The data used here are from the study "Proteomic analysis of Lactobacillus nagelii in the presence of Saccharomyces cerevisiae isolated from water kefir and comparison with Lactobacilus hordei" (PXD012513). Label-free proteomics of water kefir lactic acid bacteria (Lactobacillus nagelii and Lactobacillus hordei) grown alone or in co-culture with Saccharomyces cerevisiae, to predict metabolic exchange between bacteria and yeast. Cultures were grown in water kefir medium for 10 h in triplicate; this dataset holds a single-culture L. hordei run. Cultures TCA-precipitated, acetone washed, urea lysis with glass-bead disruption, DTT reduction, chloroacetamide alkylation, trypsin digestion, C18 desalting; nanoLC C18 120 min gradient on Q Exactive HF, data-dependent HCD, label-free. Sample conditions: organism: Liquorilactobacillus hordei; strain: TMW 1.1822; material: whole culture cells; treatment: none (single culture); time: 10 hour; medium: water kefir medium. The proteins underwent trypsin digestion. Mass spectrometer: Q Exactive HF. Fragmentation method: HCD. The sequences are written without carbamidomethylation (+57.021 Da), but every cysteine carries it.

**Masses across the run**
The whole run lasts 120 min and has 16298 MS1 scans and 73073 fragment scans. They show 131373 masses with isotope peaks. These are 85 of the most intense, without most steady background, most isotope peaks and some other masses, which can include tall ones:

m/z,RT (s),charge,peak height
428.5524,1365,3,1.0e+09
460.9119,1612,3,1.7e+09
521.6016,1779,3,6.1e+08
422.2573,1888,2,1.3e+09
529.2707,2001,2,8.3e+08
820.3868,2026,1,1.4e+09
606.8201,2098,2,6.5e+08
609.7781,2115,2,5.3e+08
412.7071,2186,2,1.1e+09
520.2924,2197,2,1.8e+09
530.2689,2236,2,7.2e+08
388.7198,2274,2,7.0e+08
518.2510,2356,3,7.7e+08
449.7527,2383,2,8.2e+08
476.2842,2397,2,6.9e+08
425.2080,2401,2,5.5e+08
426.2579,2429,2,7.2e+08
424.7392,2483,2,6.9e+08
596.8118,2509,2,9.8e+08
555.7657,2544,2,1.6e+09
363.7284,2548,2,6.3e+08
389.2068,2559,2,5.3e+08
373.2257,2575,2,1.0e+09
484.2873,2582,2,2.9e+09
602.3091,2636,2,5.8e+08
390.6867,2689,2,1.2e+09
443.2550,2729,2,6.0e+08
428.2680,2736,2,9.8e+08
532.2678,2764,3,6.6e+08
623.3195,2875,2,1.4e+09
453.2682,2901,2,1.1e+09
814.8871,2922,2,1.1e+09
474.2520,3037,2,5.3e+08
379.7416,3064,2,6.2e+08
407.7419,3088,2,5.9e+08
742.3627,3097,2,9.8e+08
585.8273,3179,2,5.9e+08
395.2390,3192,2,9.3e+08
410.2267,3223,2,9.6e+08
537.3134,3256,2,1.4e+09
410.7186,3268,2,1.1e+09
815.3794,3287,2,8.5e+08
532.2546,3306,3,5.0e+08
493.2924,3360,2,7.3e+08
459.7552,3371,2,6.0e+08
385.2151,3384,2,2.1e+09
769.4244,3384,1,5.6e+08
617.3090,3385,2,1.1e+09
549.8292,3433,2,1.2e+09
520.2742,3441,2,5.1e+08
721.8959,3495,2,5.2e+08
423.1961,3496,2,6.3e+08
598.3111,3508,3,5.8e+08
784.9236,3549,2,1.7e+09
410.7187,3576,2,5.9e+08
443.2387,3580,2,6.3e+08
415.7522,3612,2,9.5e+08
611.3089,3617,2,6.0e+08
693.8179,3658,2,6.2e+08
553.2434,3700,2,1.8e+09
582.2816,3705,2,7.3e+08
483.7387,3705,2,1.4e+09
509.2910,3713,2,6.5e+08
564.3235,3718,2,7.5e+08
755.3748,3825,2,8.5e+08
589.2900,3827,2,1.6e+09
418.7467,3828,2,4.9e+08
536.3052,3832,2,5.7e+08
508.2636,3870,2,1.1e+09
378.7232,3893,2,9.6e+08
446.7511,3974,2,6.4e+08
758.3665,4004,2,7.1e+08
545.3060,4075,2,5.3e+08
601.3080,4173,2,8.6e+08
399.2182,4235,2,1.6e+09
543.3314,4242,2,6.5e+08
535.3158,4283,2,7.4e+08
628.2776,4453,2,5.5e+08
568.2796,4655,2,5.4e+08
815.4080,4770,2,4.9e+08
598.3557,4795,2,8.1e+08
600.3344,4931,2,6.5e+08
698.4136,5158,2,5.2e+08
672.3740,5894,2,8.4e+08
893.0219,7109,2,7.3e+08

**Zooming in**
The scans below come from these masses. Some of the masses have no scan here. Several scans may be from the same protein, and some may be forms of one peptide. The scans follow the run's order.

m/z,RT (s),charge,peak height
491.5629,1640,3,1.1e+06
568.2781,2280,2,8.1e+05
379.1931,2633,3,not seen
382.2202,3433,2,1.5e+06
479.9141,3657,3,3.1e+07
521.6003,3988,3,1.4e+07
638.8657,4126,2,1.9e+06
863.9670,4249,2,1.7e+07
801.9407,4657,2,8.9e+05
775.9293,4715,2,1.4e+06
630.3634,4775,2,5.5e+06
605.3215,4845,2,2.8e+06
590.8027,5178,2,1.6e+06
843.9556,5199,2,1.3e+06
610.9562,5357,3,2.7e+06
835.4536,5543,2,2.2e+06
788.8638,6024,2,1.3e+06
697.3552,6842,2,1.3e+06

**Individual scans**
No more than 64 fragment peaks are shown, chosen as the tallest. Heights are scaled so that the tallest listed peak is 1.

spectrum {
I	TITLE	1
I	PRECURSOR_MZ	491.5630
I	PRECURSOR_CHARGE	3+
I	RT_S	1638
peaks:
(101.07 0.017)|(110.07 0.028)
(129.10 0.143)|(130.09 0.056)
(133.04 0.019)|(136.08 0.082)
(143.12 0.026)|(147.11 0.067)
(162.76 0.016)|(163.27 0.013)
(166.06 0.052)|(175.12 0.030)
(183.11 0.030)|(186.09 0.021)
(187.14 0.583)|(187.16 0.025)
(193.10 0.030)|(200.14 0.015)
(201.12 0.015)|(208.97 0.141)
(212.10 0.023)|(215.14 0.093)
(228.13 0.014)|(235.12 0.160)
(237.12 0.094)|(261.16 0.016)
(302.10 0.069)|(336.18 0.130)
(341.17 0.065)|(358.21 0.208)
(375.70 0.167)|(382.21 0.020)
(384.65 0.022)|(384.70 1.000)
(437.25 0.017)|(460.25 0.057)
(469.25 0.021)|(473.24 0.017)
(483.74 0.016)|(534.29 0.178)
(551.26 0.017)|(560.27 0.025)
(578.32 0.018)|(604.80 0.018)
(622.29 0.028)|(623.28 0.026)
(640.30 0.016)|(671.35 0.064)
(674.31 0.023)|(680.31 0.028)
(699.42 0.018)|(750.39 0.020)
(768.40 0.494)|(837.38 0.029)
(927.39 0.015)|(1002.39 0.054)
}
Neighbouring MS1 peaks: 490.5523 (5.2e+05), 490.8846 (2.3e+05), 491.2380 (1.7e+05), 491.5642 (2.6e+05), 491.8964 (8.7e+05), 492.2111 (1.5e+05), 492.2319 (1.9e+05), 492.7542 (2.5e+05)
Candidates:
#1 LNDGHVYNSDPNK: very strong, 99%
Protein: Nicotinate phosphoribosyltransferase (BSQ49_03105, A0A3S6QN32, Liquorilactobacillus hordei)
Annotation: 110.07 is imm H, 129.10 is y1-H2O+, 130.09 is y1-NH3+, 136.08 is imm Y, 147.11 is y1+, 200.14 is a2+, 228.13 is b2+, 237.12 is y4++, 261.16 is y2+, 358.21 is y3+, 473.24 is y4+, 560.27 is y5+, 623.28 is y11++, 674.31 is y6+, 680.31 is y12++, 837.38 is y7+

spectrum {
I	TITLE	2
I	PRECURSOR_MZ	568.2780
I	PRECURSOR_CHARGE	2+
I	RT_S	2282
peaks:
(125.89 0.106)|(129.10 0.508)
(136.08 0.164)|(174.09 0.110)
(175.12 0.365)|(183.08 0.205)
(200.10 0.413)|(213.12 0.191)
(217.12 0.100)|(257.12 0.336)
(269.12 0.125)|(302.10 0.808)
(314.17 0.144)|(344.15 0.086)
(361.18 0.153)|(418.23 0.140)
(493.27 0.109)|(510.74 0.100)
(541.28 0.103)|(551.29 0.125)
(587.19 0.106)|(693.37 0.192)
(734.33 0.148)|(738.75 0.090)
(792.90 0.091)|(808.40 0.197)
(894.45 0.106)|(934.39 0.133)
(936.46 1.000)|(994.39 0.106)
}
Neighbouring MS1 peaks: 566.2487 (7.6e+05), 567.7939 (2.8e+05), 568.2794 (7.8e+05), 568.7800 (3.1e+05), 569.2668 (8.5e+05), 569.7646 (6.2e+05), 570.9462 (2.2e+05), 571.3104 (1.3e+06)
Candidates:
#1 AQGADAATFGAR: very strong, 99%
Protein: Nicotinate phosphoribosyltransferase (BSQ49_03105, A0A3S6QN32, Liquorilactobacillus hordei)
Annotation: 175.12 is y1+, 183.08 is b2-NH3+, 200.10 is b2+, 257.12 is b3+, 551.29 is y5+, 693.37 is y7+, 808.40 is y8+, 936.46 is y10+

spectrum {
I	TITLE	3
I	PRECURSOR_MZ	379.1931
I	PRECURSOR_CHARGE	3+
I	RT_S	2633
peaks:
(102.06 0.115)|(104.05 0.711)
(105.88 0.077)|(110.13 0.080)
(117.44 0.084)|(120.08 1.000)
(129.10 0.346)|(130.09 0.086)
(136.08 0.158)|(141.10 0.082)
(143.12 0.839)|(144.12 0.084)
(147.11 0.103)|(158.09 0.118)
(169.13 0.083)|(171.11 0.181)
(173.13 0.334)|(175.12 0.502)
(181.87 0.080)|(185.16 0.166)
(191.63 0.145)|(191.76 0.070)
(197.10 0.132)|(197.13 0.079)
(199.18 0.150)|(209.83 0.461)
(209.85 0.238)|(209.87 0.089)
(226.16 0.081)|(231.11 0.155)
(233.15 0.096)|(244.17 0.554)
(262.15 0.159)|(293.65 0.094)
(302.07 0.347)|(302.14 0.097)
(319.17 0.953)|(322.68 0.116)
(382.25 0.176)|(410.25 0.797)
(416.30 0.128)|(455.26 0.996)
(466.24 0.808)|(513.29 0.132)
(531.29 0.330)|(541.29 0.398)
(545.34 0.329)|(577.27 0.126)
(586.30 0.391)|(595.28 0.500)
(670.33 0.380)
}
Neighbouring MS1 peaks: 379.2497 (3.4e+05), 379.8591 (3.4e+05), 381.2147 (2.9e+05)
Candidates:
#1 GRPVMEFGSR: very strong, 99%
Protein: Nicotinate phosphoribosyltransferase (BSQ49_03105, A0A3S6QN32, Liquorilactobacillus hordei)
Annotation: 102.06 is imm E, 104.05 is imm M, 120.08 is imm F, 158.09 is y1-NH3+, 169.13 is int(PV-CO), 175.12 is y1+, 197.10 is b2-NH3+, 197.13 is int(PV), 262.15 is y2+, 302.14 is y3-NH3+, 319.17 is y3+, 382.25 is a4+, 410.25 is b4+, 466.24 is y4+, 513.29 is a5+, 541.29 is b5+, 577.27 is y5-H2O+, 595.28 is y5+, 670.33 is b6+

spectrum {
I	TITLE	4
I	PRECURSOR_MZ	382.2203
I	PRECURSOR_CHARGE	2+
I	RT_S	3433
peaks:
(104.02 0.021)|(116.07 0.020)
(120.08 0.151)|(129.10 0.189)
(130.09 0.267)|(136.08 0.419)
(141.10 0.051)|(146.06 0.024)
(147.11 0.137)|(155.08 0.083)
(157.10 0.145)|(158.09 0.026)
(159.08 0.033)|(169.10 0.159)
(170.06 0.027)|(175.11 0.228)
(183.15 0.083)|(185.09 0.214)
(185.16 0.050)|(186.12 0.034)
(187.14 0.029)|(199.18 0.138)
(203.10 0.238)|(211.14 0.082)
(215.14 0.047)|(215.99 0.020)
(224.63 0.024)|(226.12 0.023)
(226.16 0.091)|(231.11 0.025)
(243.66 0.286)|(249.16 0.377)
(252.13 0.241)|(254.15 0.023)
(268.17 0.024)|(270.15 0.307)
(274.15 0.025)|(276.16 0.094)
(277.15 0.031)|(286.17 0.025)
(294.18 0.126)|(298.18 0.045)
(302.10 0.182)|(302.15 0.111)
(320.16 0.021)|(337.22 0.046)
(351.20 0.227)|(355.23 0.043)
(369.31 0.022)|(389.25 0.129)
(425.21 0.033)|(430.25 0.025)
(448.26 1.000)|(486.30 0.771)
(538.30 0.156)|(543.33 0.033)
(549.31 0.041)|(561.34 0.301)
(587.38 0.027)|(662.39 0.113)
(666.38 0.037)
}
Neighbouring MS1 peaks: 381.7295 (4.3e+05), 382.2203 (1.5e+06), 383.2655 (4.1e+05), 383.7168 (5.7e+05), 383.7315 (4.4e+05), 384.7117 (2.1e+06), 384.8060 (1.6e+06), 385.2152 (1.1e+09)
Candidates:
#1 TTIPGFK: very strong, 99%
Protein: Nicotinate phosphoribosyltransferase (BSQ49_03105, A0A3S6QN32, Liquorilactobacillus hordei)
Annotation: 120.08 is imm F, 129.10 is y1-H2O+, 130.09 is y1-NH3+, 147.11 is y1+, 175.11 is a2+, 185.09 is b2-H2O+, 203.10 is b2+, 224.63 is y4++, 268.17 is int(IPG), 277.15 is y2-NH3+, 294.18 is y2+, 298.18 is b3-H2O+, 302.15 is int(PGF), 351.20 is y3+, 430.25 is y4-H2O+, 448.26 is y4+, 561.34 is y5+, 662.39 is y6+

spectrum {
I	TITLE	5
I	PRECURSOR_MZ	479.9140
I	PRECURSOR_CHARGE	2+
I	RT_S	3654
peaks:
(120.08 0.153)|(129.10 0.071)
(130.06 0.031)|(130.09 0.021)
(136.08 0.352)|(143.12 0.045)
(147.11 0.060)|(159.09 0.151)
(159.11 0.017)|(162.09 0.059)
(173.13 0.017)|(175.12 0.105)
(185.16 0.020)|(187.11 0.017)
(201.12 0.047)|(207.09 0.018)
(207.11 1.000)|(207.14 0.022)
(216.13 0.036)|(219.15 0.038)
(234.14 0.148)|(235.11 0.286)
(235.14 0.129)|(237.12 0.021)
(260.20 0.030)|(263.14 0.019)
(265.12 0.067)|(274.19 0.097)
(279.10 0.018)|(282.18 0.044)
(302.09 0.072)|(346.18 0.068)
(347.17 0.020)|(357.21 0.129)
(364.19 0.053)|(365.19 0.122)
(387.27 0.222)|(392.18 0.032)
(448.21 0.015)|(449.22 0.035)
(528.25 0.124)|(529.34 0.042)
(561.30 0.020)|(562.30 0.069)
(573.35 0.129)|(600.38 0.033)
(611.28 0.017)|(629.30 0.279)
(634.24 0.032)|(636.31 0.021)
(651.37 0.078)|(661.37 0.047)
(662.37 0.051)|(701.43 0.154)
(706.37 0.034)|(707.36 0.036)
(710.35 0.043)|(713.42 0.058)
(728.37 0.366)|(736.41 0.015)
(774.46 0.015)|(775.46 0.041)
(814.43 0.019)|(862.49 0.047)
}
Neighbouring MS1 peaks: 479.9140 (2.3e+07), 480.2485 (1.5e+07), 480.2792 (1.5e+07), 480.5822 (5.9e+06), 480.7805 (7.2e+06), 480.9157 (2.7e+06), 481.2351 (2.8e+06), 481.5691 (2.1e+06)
Candidates: none found

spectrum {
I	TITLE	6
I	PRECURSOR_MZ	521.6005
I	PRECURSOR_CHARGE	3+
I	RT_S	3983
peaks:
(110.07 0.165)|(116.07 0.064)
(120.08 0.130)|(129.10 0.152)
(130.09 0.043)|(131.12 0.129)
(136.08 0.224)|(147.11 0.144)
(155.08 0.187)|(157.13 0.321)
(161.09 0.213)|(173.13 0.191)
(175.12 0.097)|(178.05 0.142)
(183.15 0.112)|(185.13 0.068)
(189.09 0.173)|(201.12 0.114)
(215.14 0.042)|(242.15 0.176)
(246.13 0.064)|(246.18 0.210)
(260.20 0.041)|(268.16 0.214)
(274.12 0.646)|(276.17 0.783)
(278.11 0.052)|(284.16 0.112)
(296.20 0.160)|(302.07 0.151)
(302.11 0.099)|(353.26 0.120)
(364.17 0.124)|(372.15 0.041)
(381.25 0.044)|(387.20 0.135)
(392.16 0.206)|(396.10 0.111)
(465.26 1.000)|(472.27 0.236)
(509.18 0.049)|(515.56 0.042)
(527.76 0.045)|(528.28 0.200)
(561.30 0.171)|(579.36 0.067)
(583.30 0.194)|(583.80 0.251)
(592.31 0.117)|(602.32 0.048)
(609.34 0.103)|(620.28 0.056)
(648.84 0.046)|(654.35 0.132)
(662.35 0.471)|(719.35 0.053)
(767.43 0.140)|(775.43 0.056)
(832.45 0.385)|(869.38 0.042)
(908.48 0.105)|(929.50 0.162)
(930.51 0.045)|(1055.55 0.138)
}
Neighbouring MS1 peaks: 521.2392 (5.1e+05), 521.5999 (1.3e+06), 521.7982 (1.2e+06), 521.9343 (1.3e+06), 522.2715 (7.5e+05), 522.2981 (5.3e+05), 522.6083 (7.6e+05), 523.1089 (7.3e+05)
Candidates: none found
Part of the spectrum fits: IPGITGIDTR (2+), giving 175.12 is y1+, 268.16 is b3+, 276.17 is y2+, 381.25 is b4+, 561.30 is y5+, 662.35 is y6+, 767.43 is b8+, 775.43 is y7+, 832.45 is y8+

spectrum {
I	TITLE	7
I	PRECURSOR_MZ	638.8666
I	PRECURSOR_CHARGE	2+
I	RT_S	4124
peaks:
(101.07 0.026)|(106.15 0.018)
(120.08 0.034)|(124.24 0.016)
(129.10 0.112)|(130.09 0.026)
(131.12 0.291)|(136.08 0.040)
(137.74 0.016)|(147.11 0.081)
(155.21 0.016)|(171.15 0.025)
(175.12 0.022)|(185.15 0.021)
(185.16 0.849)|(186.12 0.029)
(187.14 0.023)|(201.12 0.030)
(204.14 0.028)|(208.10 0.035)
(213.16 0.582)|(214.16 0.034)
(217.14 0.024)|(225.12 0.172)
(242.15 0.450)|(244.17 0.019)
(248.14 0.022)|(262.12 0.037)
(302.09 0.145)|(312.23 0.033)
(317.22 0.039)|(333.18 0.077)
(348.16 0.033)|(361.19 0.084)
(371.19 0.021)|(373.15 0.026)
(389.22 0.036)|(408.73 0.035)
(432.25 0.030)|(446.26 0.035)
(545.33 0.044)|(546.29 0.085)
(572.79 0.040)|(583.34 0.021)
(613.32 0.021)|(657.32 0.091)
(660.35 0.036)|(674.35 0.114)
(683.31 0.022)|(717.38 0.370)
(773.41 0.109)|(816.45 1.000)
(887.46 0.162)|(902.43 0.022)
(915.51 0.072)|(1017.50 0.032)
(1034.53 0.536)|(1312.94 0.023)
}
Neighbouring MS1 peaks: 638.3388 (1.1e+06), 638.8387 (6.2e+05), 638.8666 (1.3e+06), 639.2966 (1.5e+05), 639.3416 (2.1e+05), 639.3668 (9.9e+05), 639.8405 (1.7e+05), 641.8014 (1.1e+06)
Candidates: unidentified
Part of the spectrum fits: LQFNVQNDGLK (2+), giving 147.11 is y1+, 242.15 is b2+, 317.22 is y3+, 389.22 is b3+, 432.25 is y4+, 546.29 is y5+, 674.35 is y6+, 773.41 is y7+, 887.46 is y8+, 1034.53 is y9+

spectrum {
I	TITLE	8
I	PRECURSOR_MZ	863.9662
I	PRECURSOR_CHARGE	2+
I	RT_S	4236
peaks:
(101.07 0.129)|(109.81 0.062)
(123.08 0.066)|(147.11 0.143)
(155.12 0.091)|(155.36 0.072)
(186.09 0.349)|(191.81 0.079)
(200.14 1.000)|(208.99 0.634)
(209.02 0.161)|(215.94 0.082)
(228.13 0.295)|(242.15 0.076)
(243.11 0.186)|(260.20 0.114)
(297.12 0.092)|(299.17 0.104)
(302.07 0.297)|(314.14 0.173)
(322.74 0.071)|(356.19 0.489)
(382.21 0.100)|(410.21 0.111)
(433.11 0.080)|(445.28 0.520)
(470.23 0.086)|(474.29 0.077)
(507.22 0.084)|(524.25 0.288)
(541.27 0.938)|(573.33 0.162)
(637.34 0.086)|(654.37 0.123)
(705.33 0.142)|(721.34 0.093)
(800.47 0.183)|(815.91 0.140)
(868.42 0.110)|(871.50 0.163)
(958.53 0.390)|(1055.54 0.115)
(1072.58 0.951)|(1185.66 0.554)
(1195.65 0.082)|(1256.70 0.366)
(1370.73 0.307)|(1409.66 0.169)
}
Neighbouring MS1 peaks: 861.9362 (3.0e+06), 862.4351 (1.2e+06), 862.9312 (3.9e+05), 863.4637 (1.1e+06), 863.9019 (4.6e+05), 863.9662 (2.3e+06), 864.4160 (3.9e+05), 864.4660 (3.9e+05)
Candidates: unassigned

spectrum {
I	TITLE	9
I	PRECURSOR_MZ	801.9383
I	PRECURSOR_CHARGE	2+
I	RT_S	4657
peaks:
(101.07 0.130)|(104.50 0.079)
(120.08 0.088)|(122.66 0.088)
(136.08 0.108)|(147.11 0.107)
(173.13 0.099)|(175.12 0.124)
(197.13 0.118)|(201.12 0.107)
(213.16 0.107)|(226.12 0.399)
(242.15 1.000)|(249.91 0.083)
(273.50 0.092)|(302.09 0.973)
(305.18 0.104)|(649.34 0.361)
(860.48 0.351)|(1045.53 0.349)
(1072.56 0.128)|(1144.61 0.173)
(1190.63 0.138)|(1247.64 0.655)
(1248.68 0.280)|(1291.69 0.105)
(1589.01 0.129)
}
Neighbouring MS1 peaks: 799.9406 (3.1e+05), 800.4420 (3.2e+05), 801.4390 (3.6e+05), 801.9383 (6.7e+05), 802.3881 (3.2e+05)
Candidates:
#1 AAVIGGCIGTANVLSAK with an M+1 precursor: strong, 90%
Protein: Nicotinate phosphoribosyltransferase (BSQ49_03105, A0A3S6QN32, Liquorilactobacillus hordei)
Annotation: 147.11 is y1+, 201.12 is y2-NH3+, 242.15 is b3+, 305.18 is y3+, 860.48 is y9+, 1190.63 is y12+, 1247.64 is y13+

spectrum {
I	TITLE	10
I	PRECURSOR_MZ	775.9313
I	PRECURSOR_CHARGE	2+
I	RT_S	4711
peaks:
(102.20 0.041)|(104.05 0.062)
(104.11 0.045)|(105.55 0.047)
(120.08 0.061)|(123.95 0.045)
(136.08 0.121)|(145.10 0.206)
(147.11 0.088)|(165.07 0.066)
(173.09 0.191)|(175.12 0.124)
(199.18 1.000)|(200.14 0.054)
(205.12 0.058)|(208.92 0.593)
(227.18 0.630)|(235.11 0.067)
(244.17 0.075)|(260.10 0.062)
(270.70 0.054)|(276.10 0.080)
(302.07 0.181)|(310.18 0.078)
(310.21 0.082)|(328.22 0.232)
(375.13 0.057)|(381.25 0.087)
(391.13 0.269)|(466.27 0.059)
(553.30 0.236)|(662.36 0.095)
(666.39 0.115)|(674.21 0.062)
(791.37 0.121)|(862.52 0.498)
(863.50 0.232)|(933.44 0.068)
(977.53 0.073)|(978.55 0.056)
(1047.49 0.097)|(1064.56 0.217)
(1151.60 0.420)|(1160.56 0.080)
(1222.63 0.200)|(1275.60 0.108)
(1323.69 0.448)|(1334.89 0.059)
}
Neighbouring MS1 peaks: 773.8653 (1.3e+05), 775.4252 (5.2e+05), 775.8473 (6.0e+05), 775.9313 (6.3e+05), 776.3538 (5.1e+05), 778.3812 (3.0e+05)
Candidates:
#1 LITASSDPVLSGVYK with an M+1 precursor: very strong, 99%
Protein: Nicotinate phosphoribosyltransferase (BSQ49_03105, A0A3S6QN32, Liquorilactobacillus hordei)
Annotation: 136.08 is imm Y, 145.10 is int(TA-CO), 147.11 is y1+, 173.09 is int(TA), 199.18 is a2+, 227.18 is b2+, 310.18 is y2+, 310.21 is b3-H2O+, 328.22 is b3+, 381.25 is b4-H2O+, 466.27 is y4+, 553.30 is y5+, 666.39 is y6+, 977.53 is y9+, 1064.56 is y10+, 1151.60 is y11+, 1222.63 is y12+, 1323.69 is y13+

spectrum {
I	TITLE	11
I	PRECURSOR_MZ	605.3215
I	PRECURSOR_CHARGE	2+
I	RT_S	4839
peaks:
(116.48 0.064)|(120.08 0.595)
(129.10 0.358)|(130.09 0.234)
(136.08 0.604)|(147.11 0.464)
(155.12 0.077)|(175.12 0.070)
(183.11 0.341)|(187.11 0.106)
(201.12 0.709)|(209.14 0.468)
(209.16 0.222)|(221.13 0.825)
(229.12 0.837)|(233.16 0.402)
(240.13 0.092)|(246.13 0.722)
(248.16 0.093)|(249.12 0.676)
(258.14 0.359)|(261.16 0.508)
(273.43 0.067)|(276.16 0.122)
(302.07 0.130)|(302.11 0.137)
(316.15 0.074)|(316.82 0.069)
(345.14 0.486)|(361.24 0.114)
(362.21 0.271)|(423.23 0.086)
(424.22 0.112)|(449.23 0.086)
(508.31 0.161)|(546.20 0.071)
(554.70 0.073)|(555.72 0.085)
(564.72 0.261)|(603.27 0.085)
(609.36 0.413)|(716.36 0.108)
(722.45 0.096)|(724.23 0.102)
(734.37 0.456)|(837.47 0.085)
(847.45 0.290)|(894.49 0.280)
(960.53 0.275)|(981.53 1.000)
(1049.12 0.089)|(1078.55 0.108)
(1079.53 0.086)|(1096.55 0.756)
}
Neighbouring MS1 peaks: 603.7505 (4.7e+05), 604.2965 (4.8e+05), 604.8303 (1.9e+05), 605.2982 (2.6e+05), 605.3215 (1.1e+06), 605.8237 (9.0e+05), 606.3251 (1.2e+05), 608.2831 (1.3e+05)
Candidates:
#1 IDSGDITFLTK: very strong, 99%
Protein: Nicotinate phosphoribosyltransferase (BSQ49_03105, A0A3S6QN32, Liquorilactobacillus hordei)
Annotation: 120.08 is imm F, 129.10 is y1-H2O+, 130.09 is y1-NH3+, 147.11 is y1+, 201.12 is a2+, 229.12 is b2+, 248.16 is y2+, 316.15 is b3+, 361.24 is y3+, 508.31 is y4+, 609.36 is y5+, 722.45 is y6+, 837.47 is y7+, 894.49 is y8+, 981.53 is y9+, 1078.55 is y10-H2O+, 1079.53 is y10-NH3+, 1096.55 is y10+
Probably mixed in: TFLLEGVTGSGK (2+), giving 249.12 is b2+, 362.21 is b3+, 449.23 is y5+, 734.37 is y8+, 847.45 is y9+

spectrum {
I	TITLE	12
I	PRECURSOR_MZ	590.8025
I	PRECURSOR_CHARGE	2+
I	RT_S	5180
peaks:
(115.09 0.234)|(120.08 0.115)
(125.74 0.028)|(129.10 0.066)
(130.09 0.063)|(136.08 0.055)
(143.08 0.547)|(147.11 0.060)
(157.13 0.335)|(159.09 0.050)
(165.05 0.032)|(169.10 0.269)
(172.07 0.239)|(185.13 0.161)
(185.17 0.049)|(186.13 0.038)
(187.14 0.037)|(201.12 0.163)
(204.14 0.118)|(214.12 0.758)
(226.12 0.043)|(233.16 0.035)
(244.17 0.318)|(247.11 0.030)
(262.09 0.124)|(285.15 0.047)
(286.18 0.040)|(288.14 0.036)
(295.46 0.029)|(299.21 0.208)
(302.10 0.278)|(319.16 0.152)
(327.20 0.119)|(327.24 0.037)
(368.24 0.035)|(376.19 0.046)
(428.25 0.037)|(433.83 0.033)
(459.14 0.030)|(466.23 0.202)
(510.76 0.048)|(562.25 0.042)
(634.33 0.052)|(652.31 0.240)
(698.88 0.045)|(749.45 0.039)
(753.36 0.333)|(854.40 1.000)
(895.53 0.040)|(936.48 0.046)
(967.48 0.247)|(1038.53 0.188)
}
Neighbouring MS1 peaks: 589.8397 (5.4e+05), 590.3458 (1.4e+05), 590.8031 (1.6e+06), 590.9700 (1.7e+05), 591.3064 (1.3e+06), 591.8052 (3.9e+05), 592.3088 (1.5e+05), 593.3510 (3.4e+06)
Candidates:
#1 AAAITTWFDGK: very strong, 99%
Protein: MFS transporter permease (BSQ49_10525, A0A3Q8CAA0, Liquorilactobacillus hordei)
Annotation: 115.09 is a2+, 120.08 is imm F, 129.10 is y1-H2O+, 130.09 is y1-NH3+, 143.08 is b2+, 147.11 is y1+, 157.13 is int(AI-CO), 159.09 is imm W, 185.13 is int(AI), 186.13 is a3+, 204.14 is y2+, 214.12 is b3+, 288.14 is int(TW), 299.21 is a4+, 319.16 is y3+, 327.20 is b4+, 428.25 is b5+, 466.23 is y4+, 510.76 is y9-H2O++, 652.31 is y5+, 753.36 is y6+, 854.40 is y7+, 1038.53 is y9+

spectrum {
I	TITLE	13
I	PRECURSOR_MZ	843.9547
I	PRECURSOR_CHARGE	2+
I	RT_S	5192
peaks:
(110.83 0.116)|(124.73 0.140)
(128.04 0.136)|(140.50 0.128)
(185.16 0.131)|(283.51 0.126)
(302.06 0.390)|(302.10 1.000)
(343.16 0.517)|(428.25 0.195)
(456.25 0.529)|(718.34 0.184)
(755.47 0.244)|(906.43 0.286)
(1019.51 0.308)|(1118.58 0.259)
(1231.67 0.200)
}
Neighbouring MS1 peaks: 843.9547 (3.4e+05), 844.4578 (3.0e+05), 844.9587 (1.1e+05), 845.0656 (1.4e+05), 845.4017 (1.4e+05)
Candidates:
#1 LDNIIVLSTVSENNR: strong, 90%
Protein: MFS transporter permease (BSQ49_10525, A0A3Q8CAA0, Liquorilactobacillus hordei)
Annotation: 343.16 is b3+, 428.25 is a4+, 456.25 is b4+, 718.34 is y6+, 906.43 is y8+, 1019.51 is y9+, 1118.58 is y10+, 1231.67 is y11+

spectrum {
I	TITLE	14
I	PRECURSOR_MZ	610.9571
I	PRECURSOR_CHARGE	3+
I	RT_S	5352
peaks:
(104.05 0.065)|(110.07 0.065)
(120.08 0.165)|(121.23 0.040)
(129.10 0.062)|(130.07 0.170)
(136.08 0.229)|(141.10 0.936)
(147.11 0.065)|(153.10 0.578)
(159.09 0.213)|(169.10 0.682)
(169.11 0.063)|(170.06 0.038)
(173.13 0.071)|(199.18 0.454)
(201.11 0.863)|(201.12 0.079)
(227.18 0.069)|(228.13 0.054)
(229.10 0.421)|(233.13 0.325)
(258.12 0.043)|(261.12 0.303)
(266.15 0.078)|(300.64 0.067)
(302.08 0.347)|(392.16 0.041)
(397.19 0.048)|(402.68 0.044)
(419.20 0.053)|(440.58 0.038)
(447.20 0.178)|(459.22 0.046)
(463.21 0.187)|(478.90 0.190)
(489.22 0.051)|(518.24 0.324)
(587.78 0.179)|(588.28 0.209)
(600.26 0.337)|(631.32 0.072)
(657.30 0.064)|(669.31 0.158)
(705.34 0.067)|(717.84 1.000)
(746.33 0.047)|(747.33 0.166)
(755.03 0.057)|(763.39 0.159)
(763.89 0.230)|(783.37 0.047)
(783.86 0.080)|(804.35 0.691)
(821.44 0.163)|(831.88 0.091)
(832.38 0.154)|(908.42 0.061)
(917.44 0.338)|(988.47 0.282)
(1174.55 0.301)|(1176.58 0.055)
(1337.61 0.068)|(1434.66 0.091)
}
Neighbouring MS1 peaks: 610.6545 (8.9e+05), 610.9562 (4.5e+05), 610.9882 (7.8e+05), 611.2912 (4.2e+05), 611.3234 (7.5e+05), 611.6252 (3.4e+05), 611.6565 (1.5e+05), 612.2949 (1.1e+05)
Candidates: unknown

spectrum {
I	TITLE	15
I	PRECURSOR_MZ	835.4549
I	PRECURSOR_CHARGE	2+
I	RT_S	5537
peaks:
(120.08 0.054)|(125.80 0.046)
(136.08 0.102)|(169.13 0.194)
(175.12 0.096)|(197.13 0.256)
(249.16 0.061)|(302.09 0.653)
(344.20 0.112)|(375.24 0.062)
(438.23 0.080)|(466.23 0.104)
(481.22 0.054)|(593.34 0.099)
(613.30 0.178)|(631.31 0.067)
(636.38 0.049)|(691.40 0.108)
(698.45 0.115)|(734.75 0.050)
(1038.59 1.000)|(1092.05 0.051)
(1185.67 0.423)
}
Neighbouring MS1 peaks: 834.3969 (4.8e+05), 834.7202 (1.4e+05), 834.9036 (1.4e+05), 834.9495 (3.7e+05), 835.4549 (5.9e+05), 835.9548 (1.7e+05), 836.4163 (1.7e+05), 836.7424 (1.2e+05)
Candidates:
#1 EGTPVFPNEPLITVR with an M+1 precursor: strong, 90%
Protein: Nicotinate phosphoribosyltransferase (BSQ49_03105, A0A3S6QN32, Liquorilactobacillus hordei)
Annotation: 120.08 is imm F, 169.13 is int(PV-CO), 175.12 is y1+, 197.13 is int(PV), 344.20 is int(PVF), 375.24 is y3+, 466.23 is b5-H2O+, 593.34 is y10++, 613.30 is b6-H2O+, 631.31 is b6+, 691.40 is y12++, 698.45 is y6+, 1038.59 is y9+, 1185.67 is y10+

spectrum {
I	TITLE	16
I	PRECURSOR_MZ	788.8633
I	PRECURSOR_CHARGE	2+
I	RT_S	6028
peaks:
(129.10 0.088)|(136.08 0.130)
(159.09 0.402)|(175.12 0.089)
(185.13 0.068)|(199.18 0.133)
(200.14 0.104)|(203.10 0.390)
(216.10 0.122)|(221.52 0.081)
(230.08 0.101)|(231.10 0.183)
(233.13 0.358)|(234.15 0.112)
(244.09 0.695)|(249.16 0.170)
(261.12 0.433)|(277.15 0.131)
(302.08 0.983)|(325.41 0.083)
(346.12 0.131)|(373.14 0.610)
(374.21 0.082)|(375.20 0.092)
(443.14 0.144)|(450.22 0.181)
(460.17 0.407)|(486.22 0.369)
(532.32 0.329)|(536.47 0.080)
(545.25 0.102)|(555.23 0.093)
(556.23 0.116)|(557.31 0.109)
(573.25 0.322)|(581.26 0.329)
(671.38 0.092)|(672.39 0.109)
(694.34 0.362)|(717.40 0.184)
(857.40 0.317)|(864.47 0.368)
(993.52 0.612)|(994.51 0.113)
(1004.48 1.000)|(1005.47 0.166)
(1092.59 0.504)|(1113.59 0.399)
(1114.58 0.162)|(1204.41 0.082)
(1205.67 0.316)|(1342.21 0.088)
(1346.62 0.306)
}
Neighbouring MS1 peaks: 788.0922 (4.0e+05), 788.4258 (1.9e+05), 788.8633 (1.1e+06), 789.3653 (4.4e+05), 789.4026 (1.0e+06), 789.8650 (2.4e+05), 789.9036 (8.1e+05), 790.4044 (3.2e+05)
Candidates:
#1 TEDNIFYIMTDSK: very strong, 99%
Protein: MFS transporter permease (BSQ49_10525, A0A3Q8CAA0, Liquorilactobacillus hordei)
Annotation: 129.10 is y1-H2O+, 136.08 is imm Y, 203.10 is a2+, 231.10 is b2+, 234.15 is y2+, 346.12 is b3+, 375.20 is int(NIF), 443.14 is b4-NH3+, 450.22 is y4+, 460.17 is b4+, 545.25 is a5+, 555.23 is b5-H2O+, 556.23 is b5-NH3+, 573.25 is b5+, 581.26 is y5+, 694.34 is y6+, 857.40 is y7+, 1004.48 is y8+, 1346.62 is y11+
Probably mixed in: NEELVEFGQPLFR (2+), giving 175.12 is y1+, 244.09 is b2+, 373.14 is b3+, 486.22 is b4+, 532.32 is y4+, 717.40 is y6+, 864.47 is y7+, 1092.59 is y9+

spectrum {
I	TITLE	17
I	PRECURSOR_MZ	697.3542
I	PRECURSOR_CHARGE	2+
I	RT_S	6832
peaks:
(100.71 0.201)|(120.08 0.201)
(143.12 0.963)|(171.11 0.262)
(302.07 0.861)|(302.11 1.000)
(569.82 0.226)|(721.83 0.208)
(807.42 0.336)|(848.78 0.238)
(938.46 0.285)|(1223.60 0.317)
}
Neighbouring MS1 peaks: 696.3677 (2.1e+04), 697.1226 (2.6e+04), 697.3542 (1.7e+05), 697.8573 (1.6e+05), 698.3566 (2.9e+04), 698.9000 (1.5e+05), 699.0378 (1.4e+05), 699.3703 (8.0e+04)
Candidates:
#1 AVGDLMGLFDEVK: strong, 90%
Protein: Nicotinate phosphoribosyltransferase (BSQ49_03105, A0A3S6QN32, Liquorilactobacillus hordei)
Annotation: 120.08 is imm F, 143.12 is a2+, 171.11 is b2+, 807.42 is y7+, 938.46 is y8+, 1223.60 is y11+

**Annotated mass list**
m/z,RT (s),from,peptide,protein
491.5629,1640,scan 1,LNDGHVYNSDPNK,Nicotinate phosphoribosyltransferase (A0A3S6QN32)
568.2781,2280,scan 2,AQGADAATFGAR,Nicotinate phosphoribosyltransferase (A0A3S6QN32)
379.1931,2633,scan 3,GRPVMEFGSR,Nicotinate phosphoribosyltransferase (A0A3S6QN32)
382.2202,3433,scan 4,TTIPGFK,Nicotinate phosphoribosyltransferase (A0A3S6QN32)
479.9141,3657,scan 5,unknown,-
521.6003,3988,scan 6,unknown,-
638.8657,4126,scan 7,unknown,-
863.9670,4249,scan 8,unknown,-
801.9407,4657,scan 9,AAVIGGCIGTANVLSAK with an M+1 precursor,Nicotinate phosphoribosyltransferase (A0A3S6QN32)
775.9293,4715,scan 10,LITASSDPVLSGVYK with an M+1 precursor,Nicotinate phosphoribosyltransferase (A0A3S6QN32)
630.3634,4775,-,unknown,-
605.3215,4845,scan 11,IDSGDITFLTK,Nicotinate phosphoribosyltransferase (A0A3S6QN32)
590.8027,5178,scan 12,AAAITTWFDGK,MFS transporter permease (A0A3Q8CAA0)
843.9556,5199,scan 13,LDNIIVLSTVSENNR,MFS transporter permease (A0A3Q8CAA0)
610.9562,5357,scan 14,unknown,-
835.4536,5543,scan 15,EGTPVFPNEPLITVR with an M+1 precursor,Nicotinate phosphoribosyltransferase (A0A3S6QN32)
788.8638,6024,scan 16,TEDNIFYIMTDSK,MFS transporter permease (A0A3Q8CAA0)
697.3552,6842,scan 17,AVGDLMGLFDEVK,Nicotinate phosphoribosyltransferase (A0A3S6QN32)

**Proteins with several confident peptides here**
- Scans 1, 2, 3, 4, 9, 10, 11, 15 and 17: 9 peptides of Nicotinate phosphoribosyltransferase (BSQ49_03105, A0A3S6QN32, Liquorilactobacillus hordei). These scans cover residues 99-113, 149-158, 160-188, 261-271, 317-331, 354-360 and 372-397 of its 480 residues.
- Scans 12, 13 and 16: 3 peptides of MFS transporter permease (BSQ49_10525, A0A3Q8CAA0, Liquorilactobacillus hordei). These scans cover residues 82-96, 109-121 and 133-143 of its 208 residues.